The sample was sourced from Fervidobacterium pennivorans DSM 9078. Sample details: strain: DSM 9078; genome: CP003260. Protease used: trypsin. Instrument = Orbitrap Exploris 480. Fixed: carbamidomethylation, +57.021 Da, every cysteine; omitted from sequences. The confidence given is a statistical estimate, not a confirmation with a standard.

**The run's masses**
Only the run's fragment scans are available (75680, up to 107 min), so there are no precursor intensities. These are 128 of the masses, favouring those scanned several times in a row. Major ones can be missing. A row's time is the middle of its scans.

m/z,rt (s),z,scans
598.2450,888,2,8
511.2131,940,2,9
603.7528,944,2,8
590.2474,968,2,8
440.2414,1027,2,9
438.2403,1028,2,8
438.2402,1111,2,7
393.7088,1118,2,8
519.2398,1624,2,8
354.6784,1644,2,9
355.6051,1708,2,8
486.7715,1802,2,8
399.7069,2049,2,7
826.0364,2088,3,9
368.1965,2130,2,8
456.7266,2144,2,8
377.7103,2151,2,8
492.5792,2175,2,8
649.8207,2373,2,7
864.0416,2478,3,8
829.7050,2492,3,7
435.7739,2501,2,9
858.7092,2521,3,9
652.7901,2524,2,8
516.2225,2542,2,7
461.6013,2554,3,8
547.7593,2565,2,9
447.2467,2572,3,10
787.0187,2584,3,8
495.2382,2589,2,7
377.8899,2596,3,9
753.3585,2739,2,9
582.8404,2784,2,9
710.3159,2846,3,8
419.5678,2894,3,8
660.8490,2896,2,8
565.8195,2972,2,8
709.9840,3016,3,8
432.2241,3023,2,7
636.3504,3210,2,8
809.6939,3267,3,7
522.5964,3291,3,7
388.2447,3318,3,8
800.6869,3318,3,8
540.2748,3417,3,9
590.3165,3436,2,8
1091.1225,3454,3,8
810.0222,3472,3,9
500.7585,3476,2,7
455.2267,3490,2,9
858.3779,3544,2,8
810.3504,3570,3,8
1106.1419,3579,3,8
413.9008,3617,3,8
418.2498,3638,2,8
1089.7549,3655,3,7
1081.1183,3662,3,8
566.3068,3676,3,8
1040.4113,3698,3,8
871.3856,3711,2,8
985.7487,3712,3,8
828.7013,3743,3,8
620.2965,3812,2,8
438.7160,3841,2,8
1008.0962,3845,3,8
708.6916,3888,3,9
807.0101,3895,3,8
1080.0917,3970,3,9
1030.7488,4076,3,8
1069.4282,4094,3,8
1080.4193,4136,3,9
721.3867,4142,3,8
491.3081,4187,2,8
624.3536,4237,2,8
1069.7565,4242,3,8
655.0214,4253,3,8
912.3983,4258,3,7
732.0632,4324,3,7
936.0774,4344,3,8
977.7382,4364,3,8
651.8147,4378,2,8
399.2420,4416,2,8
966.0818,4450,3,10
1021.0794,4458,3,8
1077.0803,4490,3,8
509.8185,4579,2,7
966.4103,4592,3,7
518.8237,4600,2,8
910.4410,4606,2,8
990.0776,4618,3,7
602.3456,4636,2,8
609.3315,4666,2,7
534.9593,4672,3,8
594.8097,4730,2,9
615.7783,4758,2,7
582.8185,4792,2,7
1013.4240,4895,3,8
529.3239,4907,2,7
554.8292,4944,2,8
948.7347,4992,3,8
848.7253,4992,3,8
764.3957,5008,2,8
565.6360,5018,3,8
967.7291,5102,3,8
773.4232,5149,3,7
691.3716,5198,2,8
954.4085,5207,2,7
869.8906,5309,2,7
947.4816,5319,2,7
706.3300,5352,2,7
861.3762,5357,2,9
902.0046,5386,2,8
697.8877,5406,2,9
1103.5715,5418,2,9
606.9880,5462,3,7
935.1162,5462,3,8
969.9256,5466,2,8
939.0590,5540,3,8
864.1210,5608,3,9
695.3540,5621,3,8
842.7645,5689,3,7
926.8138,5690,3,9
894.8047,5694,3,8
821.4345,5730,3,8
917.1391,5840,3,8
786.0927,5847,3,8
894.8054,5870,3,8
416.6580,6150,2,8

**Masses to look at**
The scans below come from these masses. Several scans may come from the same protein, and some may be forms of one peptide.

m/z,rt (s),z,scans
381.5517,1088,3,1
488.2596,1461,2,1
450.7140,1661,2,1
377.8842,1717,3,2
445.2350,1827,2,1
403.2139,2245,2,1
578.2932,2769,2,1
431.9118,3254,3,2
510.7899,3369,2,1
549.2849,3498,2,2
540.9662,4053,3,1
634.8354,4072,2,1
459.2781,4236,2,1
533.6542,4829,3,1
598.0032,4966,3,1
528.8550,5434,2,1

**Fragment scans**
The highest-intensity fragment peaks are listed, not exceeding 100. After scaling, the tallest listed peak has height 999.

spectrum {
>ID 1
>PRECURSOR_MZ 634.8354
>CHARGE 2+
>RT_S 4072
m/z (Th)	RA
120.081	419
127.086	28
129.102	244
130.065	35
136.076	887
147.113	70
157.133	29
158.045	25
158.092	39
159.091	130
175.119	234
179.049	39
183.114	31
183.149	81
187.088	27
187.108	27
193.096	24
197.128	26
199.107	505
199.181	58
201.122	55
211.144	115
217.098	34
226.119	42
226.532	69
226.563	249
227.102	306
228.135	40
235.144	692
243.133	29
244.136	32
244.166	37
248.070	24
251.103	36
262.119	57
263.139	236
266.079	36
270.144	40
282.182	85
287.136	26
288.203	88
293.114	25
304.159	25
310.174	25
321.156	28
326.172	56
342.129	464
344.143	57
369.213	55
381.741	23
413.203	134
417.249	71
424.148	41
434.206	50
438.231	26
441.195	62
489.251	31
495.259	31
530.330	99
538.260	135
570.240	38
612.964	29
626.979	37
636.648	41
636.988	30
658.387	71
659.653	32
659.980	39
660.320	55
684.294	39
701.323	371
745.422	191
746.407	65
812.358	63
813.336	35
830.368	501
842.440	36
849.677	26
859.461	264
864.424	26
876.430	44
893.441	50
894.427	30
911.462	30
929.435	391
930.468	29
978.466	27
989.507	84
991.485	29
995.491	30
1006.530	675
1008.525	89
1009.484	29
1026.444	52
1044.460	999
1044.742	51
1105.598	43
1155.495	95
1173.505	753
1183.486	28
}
Peak assignments: 120.08 (immonium F) | 136.08 (immonium Y) | 235.14 (a2) | 263.14 (b2) | 288.20 (y2) | 417.25 (y3) | 495.26 (y8-NH3++) | 530.33 (y4) | 658.39 (y5) | 745.42 (y6) | 842.44 (y7-NH3) | 859.46 (y7) | 989.51 (y8-NH3) | 1006.53 (y8) | 1105.60 (y9)
Top hit: YVFNSQIERL 99%

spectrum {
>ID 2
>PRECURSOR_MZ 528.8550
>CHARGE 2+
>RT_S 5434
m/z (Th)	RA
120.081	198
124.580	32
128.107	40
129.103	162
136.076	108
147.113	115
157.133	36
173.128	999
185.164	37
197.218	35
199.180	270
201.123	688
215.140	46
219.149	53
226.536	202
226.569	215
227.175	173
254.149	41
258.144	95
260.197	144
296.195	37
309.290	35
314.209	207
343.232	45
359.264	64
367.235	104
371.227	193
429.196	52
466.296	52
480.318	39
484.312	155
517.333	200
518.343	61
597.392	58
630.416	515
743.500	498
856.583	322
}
Peak assignments: 129.10 (y1-H2O) | 147.11 (y1) | 173.13 (a2) | 199.18 (internal LI-CO) | 201.12 (b2) | 227.18 (internal LI) | 258.14 (internal SAV) | 260.20 (y2) | 296.20 (b3-H2O) | 314.21 (b3) | 359.26 (y3) | 371.23 (internal LSAV) | 517.33 (y5) | 630.42 (y6) | 743.50 (y7) | 856.58 (y8)
Top hit: SLIILSAVLK 75%; SLIIISAVLK 25%

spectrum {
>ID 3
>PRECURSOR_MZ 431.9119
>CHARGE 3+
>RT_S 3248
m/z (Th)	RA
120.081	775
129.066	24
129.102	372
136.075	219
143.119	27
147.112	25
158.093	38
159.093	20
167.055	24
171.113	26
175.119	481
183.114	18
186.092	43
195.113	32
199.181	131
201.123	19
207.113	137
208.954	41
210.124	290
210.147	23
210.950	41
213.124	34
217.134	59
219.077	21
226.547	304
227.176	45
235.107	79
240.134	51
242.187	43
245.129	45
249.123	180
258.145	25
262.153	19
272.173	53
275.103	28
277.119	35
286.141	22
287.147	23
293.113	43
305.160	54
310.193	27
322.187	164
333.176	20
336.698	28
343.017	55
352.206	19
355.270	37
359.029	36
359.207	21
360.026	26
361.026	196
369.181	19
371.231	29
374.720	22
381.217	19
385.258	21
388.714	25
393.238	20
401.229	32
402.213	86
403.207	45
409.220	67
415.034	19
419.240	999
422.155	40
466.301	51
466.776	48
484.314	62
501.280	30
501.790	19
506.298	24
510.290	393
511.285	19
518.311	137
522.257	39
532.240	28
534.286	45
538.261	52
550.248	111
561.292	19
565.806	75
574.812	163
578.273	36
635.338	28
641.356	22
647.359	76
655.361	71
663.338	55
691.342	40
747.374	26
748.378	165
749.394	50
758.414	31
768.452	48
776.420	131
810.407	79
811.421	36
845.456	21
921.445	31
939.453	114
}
Peak assignments: 120.08 (immonium F) | 136.08 (immonium Y) | 158.09 (y1-NH3) | 175.12 (y1) | 199.18 (a2) | 210.12 (y3++) | 217.13 (internal PF-CO) | 227.18 (b2) | 240.13 (internal KE-H2O) | 242.19 (internal LK) | 245.13 (internal PF) | 258.15 (internal KE) | 275.10 (internal EY-H2O) | 293.11 (internal EY) | 305.16 (y2-NH3) | 322.19 (y2) | 355.27 (b3) | 371.23 (internal LKE) | 388.71 (b6++) | 401.23 (y3-H2O) | 402.21 (y3-NH3) | 419.24 (y3) | 422.16 (internal EYE) | 466.30 (b4-H2O) | 484.31 (b4) | 501.28 (y4-NH3) | 518.31 (y4) | 534.29 (y8++) | 550.25 (internal KEYE) | 647.36 (y5) | 758.41 (b6-H2O) | 776.42 (b6) | 810.41 (y6) | 921.45 (y7-H2O) | 939.45 (y7)
Top hit: LLKEYEVPFR 99%

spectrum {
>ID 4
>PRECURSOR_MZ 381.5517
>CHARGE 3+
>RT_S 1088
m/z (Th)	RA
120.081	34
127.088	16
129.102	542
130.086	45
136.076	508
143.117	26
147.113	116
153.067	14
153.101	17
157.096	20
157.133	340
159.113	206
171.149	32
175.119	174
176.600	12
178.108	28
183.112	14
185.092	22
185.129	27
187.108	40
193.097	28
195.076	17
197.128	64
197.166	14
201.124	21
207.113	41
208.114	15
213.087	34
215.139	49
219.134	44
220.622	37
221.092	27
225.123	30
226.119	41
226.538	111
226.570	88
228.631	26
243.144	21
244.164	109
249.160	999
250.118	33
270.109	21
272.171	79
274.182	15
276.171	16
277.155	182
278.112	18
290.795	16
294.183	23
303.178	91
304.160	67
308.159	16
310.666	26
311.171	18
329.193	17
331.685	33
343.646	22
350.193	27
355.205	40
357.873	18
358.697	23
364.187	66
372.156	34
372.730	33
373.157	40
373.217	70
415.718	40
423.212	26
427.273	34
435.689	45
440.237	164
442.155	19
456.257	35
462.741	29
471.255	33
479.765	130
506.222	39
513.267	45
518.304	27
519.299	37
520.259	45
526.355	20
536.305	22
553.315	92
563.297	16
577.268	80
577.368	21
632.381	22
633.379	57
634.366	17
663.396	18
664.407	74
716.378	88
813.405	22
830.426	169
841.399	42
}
Peak assignments: 136.08 (immonium Y) | 157.13 (a2) | 175.12 (y1) | 185.13 (b2) | 220.62 (y3++) | 303.18 (y2) | 357.87 (y8+++) | 358.70 (y5++) | 415.72 (y6++) | 423.21 (y3-NH3) | 427.27 (b4) | 440.24 (y3) | 471.26 (y7-NH3++) | 479.77 (y7++) | 536.31 (y8++) | 553.32 (y4) | 716.38 (y5) | 813.41 (y6-NH3) | 830.43 (y6)
Top hit: AIKNYLHQR 99%

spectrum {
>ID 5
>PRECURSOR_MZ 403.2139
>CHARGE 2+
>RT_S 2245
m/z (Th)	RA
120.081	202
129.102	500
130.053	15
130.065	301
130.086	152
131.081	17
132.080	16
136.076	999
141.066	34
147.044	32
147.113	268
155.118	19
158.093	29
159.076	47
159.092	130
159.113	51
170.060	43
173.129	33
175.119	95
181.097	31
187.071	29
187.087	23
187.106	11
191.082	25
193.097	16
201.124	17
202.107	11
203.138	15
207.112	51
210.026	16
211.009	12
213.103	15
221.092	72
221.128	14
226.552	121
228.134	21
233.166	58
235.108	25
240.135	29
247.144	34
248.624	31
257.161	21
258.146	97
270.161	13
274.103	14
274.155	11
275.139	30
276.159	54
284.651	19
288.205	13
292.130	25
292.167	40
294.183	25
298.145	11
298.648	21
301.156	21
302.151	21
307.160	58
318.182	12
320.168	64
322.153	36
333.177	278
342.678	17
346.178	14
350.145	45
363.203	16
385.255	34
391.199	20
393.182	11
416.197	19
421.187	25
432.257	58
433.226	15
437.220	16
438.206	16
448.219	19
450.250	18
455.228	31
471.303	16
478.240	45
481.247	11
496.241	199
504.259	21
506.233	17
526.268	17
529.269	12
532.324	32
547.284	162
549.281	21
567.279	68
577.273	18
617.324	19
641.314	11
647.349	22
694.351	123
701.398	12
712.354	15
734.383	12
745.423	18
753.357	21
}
Peak assignments: 120.08 (immonium F) | 131.08 (a2) | 141.07 (b2-H2O) | 158.09 (y1-NH3) | 159.08 (b2) | 175.12 (y1) | 274.10 (b3) | 288.21 (y2) | 385.26 (y3) | 532.32 (y4) | 647.35 (y5) | 734.38 (y6)
Top hit: ASDFPIR 90%

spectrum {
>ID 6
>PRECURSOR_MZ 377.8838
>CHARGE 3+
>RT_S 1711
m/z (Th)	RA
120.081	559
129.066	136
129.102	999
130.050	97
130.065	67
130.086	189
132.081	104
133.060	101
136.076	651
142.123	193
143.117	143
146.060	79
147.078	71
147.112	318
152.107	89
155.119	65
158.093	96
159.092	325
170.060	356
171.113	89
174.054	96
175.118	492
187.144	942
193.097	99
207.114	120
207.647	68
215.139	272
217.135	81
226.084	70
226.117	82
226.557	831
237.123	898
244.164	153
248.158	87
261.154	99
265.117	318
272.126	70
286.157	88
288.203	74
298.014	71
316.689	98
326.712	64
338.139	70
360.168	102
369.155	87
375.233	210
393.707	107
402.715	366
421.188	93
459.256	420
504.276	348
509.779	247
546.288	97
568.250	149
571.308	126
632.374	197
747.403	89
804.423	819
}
Peak assignments: 158.09 (y1-NH3) | 175.12 (y1) | 187.14 (a2) | 215.14 (b2) | 288.20 (y2) | 316.69 (y5++) | 375.23 (y3) | 393.71 (y7-H2O++) | 402.72 (y7++) | 459.26 (y8++) | 504.28 (y4) | 509.78 (y9++) | 632.37 (y5) | 747.40 (y6) | 804.42 (y7)
Top hit: LTIGDKESIR 99%

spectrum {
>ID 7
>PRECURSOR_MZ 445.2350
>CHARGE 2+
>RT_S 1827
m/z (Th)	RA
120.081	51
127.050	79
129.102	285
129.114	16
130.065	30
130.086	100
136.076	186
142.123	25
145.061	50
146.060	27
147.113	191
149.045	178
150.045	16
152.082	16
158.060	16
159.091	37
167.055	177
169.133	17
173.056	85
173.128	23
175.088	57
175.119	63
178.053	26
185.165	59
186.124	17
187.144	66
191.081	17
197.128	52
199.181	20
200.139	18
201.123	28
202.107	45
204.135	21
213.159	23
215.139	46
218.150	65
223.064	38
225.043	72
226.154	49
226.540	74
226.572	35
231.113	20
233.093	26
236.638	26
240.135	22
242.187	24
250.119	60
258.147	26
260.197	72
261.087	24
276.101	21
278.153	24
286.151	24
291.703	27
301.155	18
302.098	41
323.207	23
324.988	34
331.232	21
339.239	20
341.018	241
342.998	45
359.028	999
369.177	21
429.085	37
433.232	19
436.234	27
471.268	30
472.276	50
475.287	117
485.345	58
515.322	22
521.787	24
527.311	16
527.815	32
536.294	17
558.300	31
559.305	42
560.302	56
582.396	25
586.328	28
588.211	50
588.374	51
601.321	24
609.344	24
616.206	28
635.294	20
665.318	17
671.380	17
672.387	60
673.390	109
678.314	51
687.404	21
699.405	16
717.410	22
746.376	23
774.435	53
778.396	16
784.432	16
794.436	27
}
Peak assignments: 129.10 (y1-H2O) | 130.09 (y1-NH3) | 145.06 (a2) | 147.11 (y1) | 173.06 (b2) | 200.14 (y2-H2O) | 201.12 (y2-NH3) | 218.15 (y2) | 302.10 (b3) | 331.23 (y3) | 436.23 (p-H2O++) | 475.29 (y5) | 588.37 (y6) | 699.41 (y7-H2O) | 717.41 (y7)
Top hit: GDEIGSLAK 90%

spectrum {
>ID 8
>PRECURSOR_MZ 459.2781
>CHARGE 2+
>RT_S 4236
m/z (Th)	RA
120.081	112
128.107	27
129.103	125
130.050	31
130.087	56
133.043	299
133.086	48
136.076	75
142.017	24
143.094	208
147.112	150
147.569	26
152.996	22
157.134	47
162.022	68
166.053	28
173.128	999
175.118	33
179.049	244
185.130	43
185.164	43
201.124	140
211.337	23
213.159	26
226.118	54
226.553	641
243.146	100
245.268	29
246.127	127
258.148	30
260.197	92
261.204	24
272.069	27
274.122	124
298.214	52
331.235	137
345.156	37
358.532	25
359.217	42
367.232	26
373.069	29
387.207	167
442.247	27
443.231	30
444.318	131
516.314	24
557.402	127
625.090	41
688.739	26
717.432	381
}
Peak assignments: 129.10 (y1-H2O) | 130.09 (y1-NH3) | 133.04 (immonium C(cam)) | 147.11 (y1) | 157.13 (internal LA-CO) | 173.13 (a2) | 185.13 (internal LA) | 201.12 (b2) | 246.13 (internal LC-CO) | 260.20 (y2) | 274.12 (internal LC) | 298.21 (internal LLA) | 331.24 (y3) | 359.22 (y6++) | 387.21 (internal LCL) | 444.32 (y4) | 557.40 (y5) | 717.43 (y6)
Top hit: SLCLLALK 99%

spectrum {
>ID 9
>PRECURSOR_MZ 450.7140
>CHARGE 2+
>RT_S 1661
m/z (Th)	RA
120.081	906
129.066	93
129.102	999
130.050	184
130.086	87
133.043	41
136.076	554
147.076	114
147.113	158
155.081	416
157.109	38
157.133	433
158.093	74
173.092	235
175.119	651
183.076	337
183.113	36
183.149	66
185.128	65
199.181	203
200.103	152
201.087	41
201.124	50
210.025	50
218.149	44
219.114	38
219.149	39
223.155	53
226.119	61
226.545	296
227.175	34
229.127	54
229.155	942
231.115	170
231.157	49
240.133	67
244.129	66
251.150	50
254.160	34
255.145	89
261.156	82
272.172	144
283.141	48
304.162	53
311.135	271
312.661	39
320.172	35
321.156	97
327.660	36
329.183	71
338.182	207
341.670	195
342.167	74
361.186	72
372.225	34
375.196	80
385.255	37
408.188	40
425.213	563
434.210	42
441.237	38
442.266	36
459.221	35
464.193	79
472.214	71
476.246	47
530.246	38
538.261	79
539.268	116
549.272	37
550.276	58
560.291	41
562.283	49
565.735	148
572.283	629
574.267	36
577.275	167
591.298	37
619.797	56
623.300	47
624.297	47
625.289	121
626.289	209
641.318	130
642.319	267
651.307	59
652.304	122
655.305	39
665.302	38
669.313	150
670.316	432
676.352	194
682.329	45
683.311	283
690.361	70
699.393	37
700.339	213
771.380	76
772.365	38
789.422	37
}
Peak assignments: 120.08 (immonium F) | 136.08 (immonium Y) | 157.11 (y1-H2O) | 158.09 (y1-NH3) | 173.09 (a2) | 175.12 (y1) | 183.08 (b2-H2O) | 201.09 (b2) | 311.14 (b3-H2O) | 320.17 (y2-H2O) | 321.16 (y2-NH3) | 338.18 (y2) | 341.67 (y5-H2O++) | 408.19 (y3-NH3) | 425.21 (y3) | 572.28 (y4) | 682.33 (y5-H2O) | 683.31 (y5-NH3) | 700.34 (y5) | 771.38 (y6)
Top hit: EAQFSYR 99%

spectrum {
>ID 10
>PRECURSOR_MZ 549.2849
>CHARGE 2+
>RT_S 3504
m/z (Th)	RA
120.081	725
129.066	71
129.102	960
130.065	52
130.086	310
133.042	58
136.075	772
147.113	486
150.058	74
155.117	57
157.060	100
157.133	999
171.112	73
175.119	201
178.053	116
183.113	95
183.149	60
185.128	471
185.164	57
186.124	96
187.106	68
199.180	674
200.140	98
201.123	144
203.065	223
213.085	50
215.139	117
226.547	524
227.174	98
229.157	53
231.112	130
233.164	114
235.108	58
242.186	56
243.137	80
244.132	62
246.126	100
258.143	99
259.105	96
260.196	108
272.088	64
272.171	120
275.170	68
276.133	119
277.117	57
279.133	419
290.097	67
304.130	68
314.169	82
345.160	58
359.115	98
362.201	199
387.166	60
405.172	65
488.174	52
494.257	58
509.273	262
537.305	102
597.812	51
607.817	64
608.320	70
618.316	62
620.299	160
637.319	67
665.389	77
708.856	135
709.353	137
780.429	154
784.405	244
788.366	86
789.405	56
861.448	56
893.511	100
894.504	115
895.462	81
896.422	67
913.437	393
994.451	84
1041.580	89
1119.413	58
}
Peak assignments: 120.08 (immonium F) | 129.10 (y1-H2O) | 130.09 (y1-NH3) | 147.11 (y1) | 157.13 (a2) | 185.13 (b2) | 258.14 (y2-NH3) | 275.17 (y2) | 314.17 (b3) | 362.20 (y3) | 387.17 (internal EFQ-H2O) | 405.17 (internal EFQ) | 509.27 (y4) | 620.30 (y5-NH3) | 637.32 (y5) | 784.41 (y6) | 896.42 (y7-NH3) | 913.44 (y7)
Top hit: ALEFQFSQK 99%

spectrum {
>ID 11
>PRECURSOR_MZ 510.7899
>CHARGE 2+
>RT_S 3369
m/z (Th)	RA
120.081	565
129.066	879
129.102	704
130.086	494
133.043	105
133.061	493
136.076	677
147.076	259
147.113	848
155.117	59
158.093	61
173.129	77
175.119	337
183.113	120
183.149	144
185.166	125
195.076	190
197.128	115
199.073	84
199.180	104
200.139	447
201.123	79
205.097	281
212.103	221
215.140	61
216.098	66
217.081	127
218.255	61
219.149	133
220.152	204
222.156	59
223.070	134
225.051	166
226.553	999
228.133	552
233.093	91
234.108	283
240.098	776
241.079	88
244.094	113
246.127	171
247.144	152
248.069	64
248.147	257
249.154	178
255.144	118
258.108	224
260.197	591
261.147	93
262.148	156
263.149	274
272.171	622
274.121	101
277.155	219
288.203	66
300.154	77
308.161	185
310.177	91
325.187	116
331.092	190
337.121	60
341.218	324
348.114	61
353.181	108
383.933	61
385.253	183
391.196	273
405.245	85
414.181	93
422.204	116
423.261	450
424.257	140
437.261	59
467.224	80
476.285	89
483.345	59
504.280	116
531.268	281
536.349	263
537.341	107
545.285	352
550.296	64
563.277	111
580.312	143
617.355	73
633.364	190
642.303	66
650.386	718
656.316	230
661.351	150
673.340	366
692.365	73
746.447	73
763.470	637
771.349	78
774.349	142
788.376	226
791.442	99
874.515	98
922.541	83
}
Peak assignments: 129.10 (y1-H2O) | 130.09 (y1-NH3) | 136.08 (immonium Y) | 147.11 (y1) | 240.10 (b2-H2O) | 241.08 (b2-NH3) | 258.11 (b2) | 260.20 (y2) | 341.22 (internal INL) | 353.18 (b3-H2O) | 391.20 (internal NLY) | 423.26 (y3) | 467.22 (b4-H2O) | 504.28 (internal INLY) | 536.35 (y4) | 580.31 (b5-H2O) | 633.36 (y5-NH3) | 650.39 (y5) | 746.45 (y6-NH3) | 763.47 (y6)
Top hit: EQINLYLK 99%

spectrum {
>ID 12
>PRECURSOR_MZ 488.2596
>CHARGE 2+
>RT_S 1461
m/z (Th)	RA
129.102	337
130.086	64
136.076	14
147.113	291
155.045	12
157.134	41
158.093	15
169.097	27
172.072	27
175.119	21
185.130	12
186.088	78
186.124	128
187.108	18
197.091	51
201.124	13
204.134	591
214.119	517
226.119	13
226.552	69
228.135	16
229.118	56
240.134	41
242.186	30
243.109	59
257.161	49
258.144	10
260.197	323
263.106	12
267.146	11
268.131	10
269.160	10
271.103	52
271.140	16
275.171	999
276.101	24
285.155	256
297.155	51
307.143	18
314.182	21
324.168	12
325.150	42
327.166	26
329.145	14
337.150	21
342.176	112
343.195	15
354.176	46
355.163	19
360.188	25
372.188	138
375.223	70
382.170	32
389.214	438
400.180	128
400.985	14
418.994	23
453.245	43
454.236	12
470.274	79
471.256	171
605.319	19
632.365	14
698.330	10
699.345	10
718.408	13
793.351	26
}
Peak assignments: 129.10 (y1-H2O) | 130.09 (y1-NH3) | 147.11 (y1) | 155.05 (b2-NH3) | 172.07 (b2) | 242.19 (y2-H2O) | 243.11 (b3) | 260.20 (y2) | 632.37 (y6)
Top hit: GNATASDVLK 90%

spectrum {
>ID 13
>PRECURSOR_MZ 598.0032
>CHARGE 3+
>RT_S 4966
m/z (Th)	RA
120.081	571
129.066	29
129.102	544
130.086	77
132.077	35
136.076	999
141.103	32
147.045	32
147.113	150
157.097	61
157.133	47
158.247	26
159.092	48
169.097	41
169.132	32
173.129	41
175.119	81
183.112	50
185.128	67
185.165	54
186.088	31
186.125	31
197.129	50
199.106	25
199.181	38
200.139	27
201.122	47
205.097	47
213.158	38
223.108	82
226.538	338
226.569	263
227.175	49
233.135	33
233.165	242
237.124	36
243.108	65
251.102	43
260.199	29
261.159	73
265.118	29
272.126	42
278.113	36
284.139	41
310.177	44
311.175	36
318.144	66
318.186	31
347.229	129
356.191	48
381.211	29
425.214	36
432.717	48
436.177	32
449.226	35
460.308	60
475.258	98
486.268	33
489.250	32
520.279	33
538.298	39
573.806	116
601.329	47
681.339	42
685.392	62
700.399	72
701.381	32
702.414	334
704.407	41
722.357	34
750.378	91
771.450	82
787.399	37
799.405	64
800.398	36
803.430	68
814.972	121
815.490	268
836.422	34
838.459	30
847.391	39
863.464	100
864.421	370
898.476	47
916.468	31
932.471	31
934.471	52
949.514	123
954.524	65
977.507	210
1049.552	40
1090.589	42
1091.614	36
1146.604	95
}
Peak assignments: 129.10 (y1-H2O) | 130.09 (y1-NH3) | 136.08 (immonium Y) | 147.11 (y1) | 223.11 (a2) | 251.10 (b2) | 260.20 (y2) | 311.18 (b5++) | 347.23 (y3) | 356.19 (internal LNQ) | 432.72 (b7++) | 460.31 (y4) | 489.25 (b8++) | 685.39 (y6-NH3) | 702.41 (y6) | 750.38 (b6) | 771.45 (y13++) | 814.97 (y14++) | 815.49 (y7) | 836.42 (a7) | 847.39 (b7-NH3) | 864.42 (b7) | 949.51 (a8) | 977.51 (b8) | 1090.59 (b9)
Top hit: YSTRIENLLNQLSLK 99%

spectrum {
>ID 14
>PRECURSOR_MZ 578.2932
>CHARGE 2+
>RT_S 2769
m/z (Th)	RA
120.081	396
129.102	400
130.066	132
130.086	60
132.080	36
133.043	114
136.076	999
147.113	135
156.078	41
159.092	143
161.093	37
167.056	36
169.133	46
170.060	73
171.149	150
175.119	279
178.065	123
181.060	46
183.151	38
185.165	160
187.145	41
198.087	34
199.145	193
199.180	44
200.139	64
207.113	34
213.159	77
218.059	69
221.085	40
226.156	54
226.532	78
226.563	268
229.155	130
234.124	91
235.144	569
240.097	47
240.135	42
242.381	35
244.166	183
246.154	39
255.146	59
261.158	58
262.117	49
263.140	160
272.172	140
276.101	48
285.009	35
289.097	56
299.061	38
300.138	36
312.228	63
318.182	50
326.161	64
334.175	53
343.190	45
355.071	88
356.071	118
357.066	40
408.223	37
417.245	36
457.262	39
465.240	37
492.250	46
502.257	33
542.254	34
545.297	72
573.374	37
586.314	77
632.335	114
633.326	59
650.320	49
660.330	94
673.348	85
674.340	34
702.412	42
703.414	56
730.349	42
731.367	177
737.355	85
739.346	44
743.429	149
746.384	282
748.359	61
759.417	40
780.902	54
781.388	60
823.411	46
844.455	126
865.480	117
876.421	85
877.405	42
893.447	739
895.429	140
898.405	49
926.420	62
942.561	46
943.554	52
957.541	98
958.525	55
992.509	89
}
Against scan 1, this peptide measures about 113.08 Da lighter. Recurring here: scan 1's b2. Moved by the same mass: scan 1's y2 to 175.12 (y1 here), y4 to 417.25 (y3 here), y5 to 545.30 (y4 here), y6 to 632.34 (y5 here), y7 to 746.38 (y6 here).
Peak assignments: 120.08 (immonium F) | 136.08 (immonium Y) | 175.12 (y1) | 235.14 (a2) | 263.14 (b2) | 417.25 (y3) | 545.30 (y4) | 632.34 (y5) | 739.35 (b6) | 746.38 (y6) | 876.42 (y7-NH3) | 893.45 (y7) | 992.51 (y8)
Top hit: YVFNSQIER 99%
Further peaks fit a co-eluting peptide: VVILATGTEPR (2+, m/z 578.34): 199.15 (b2) | 272.17 (y2) | 312.23 (b3) | 660.33 (y6) | 731.37 (y7) | 844.46 (y8) | 957.54 (y9)

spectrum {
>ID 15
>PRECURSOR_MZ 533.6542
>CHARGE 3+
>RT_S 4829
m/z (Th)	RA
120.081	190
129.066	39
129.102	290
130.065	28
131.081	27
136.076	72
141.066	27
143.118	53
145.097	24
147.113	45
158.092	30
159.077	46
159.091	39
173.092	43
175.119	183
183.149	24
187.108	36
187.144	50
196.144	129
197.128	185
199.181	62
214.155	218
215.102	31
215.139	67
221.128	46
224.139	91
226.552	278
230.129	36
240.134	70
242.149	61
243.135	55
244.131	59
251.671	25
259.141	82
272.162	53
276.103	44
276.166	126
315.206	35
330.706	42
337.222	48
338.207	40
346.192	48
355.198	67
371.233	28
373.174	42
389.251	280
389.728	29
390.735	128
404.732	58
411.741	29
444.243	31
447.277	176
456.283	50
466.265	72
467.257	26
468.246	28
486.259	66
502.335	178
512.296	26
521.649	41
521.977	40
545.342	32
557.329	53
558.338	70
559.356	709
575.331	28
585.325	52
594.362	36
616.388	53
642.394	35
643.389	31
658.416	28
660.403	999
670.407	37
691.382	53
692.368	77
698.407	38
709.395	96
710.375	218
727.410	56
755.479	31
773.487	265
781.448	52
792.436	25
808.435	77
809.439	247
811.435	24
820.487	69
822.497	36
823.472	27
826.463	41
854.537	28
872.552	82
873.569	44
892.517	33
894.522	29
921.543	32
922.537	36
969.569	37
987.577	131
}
Peak assignments: 131.08 (internal TG-CO) | 141.07 (internal TG-H2O) | 158.09 (y1-NH3) | 159.08 (internal TG) | 175.12 (y1) | 187.11 (internal DV-CO) | 187.14 (internal LT-CO) | 197.13 (internal LT-H2O) | 214.16 (a2) | 215.10 (internal DV) | 215.14 (internal LT) | 224.14 (b2-H2O) | 242.15 (b2) | 243.14 (internal LE) | 244.13 (internal KD) | 251.67 (y4++) | 259.14 (y2-NH3) | 272.16 (internal LTG) | 276.17 (y2) | 330.71 (y6++) | 337.22 (b3-H2O) | 338.21 (b3-NH3) | 355.20 (b6-H2O++) | 373.17 (internal EKD) | 389.25 (y3) | 404.73 (b7-H2O++) | 456.28 (internal KDVL) | 466.27 (b4-H2O) | 486.26 (internal LEKD) | 502.34 (y4) | 512.30 (b9-NH3++) | 558.34 (y10++) | 559.36 (y5) | 594.36 (b5-H2O) | 642.39 (y6-H2O) | 660.40 (y6) | 670.41 (y12-H2O++) | 709.40 (b6-H2O) | 710.38 (b6-NH3) | 755.48 (y7-H2O) | 773.49 (y7) | 809.44 (b7-NH3) | 826.46 (b7) | 854.54 (y8-H2O) | 872.55 (y8) | 921.54 (b8-H2O) | 969.57 (y9-H2O) | 987.58 (y9)
Top hit: QLLEKDVLTGLLTR 99%

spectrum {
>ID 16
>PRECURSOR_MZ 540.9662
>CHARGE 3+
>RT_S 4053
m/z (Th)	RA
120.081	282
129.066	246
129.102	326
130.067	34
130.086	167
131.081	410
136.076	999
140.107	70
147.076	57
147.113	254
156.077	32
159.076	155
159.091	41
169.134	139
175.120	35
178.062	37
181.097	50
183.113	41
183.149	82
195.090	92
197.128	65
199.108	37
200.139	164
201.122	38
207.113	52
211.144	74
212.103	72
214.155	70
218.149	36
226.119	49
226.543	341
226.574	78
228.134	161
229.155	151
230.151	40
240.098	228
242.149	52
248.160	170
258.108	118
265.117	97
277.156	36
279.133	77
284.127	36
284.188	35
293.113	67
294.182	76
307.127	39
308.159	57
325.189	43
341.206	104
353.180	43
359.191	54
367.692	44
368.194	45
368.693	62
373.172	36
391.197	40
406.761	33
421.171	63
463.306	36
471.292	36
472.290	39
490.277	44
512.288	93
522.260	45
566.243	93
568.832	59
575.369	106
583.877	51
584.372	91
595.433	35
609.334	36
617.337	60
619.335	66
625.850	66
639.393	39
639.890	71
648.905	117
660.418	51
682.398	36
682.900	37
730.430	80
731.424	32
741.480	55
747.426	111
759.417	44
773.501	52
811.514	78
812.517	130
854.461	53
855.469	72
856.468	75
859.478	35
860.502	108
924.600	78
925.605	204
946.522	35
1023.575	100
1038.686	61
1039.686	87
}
Compared with scan 11, the neutral mass is about 600.31 Da heavier. The peaks in common include scan 11's b2 and y1. Moved by the same mass: scan 11's y2 to 860.50 (y7 here), y3 to 1023.58 (y8 here).
Peak assignments: 129.10 (y1-H2O) | 130.09 (y1-NH3) | 136.08 (immonium Y) | 147.11 (y1) | 230.15 (y2-H2O) | 240.10 (b2-H2O) | 248.16 (y2) | 258.11 (b2) | 353.18 (b3-H2O) | 359.19 (y3-H2O) | 391.20 (internal NLY) | 512.29 (y8++) | 568.83 (y9++) | 617.34 (y10-NH3++) | 619.34 (y5) | 625.85 (y10++) | 682.40 (y11++) | 682.90 (y11++ iso1) | 747.43 (y6) | 856.47 (b7-H2O) | 860.50 (y7) | 1023.58 (y8)
Top hit: EQINLYLKELETK 99%

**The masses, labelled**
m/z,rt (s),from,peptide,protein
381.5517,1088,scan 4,AIKNYLHQR,Diguanylate cyclase (GGDEF) domain-containing protein (H9UA71)
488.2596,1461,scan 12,GNATASDVLK,murB
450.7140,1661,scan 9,EAQFSYR,murB
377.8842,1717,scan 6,LTIGDKESIR,murB
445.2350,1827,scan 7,GDEIGSLAK,Diguanylate cyclase (GGDEF) domain-containing protein (H9UA71)
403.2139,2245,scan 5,ASDFPIR,Diguanylate cyclase (GGDEF) domain-containing protein (H9UA71)
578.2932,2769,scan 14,YVFNSQIER,Diguanylate cyclase (GGDEF) domain-containing protein (H9UA71)
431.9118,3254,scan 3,LLKEYEVPFR,murB
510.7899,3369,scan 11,EQINLYLK,Diguanylate cyclase (GGDEF) domain-containing protein (H9UA71)
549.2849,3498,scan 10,ALEFQFSQK,Diguanylate cyclase (GGDEF) domain-containing protein (H9UA71)
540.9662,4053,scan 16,EQINLYLKELETK,Diguanylate cyclase (GGDEF) domain-containing protein (H9UA71)
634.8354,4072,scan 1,YVFNSQIERL,Diguanylate cyclase (GGDEF) domain-containing protein (H9UA71)
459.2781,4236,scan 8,SLCLLALK,murB
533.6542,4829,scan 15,QLLEKDVLTGLLTR,Diguanylate cyclase (GGDEF) domain-containing protein (H9UA71)
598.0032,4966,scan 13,YSTRIENLLNQLSLK,Diguanylate cyclase (GGDEF) domain-containing protein (H9UA71)
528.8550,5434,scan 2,SLIILSAVLK (I or L uncertain),murB

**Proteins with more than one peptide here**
- Scans 1, 4, 5, 7, 10, 11, 13, 14, 15 and 16: 10 peptides of Diguanylate cyclase (GGDEF) domain-containing protein (Ferpe_0273, H9UA71). These scans cover residues 50-58, 120-134, 297-327, 340-363 and 413-419 of its 500 residues.
- Scans 2, 3, 6, 8, 9 and 12: 6 peptides of UDP-N-acetylenolpyruvoylglucosamine reductase (murB, H9UBK7). These scans cover residues 66-75, 120-127, 180-186, 195-214 and 279-288 of its 312 residues.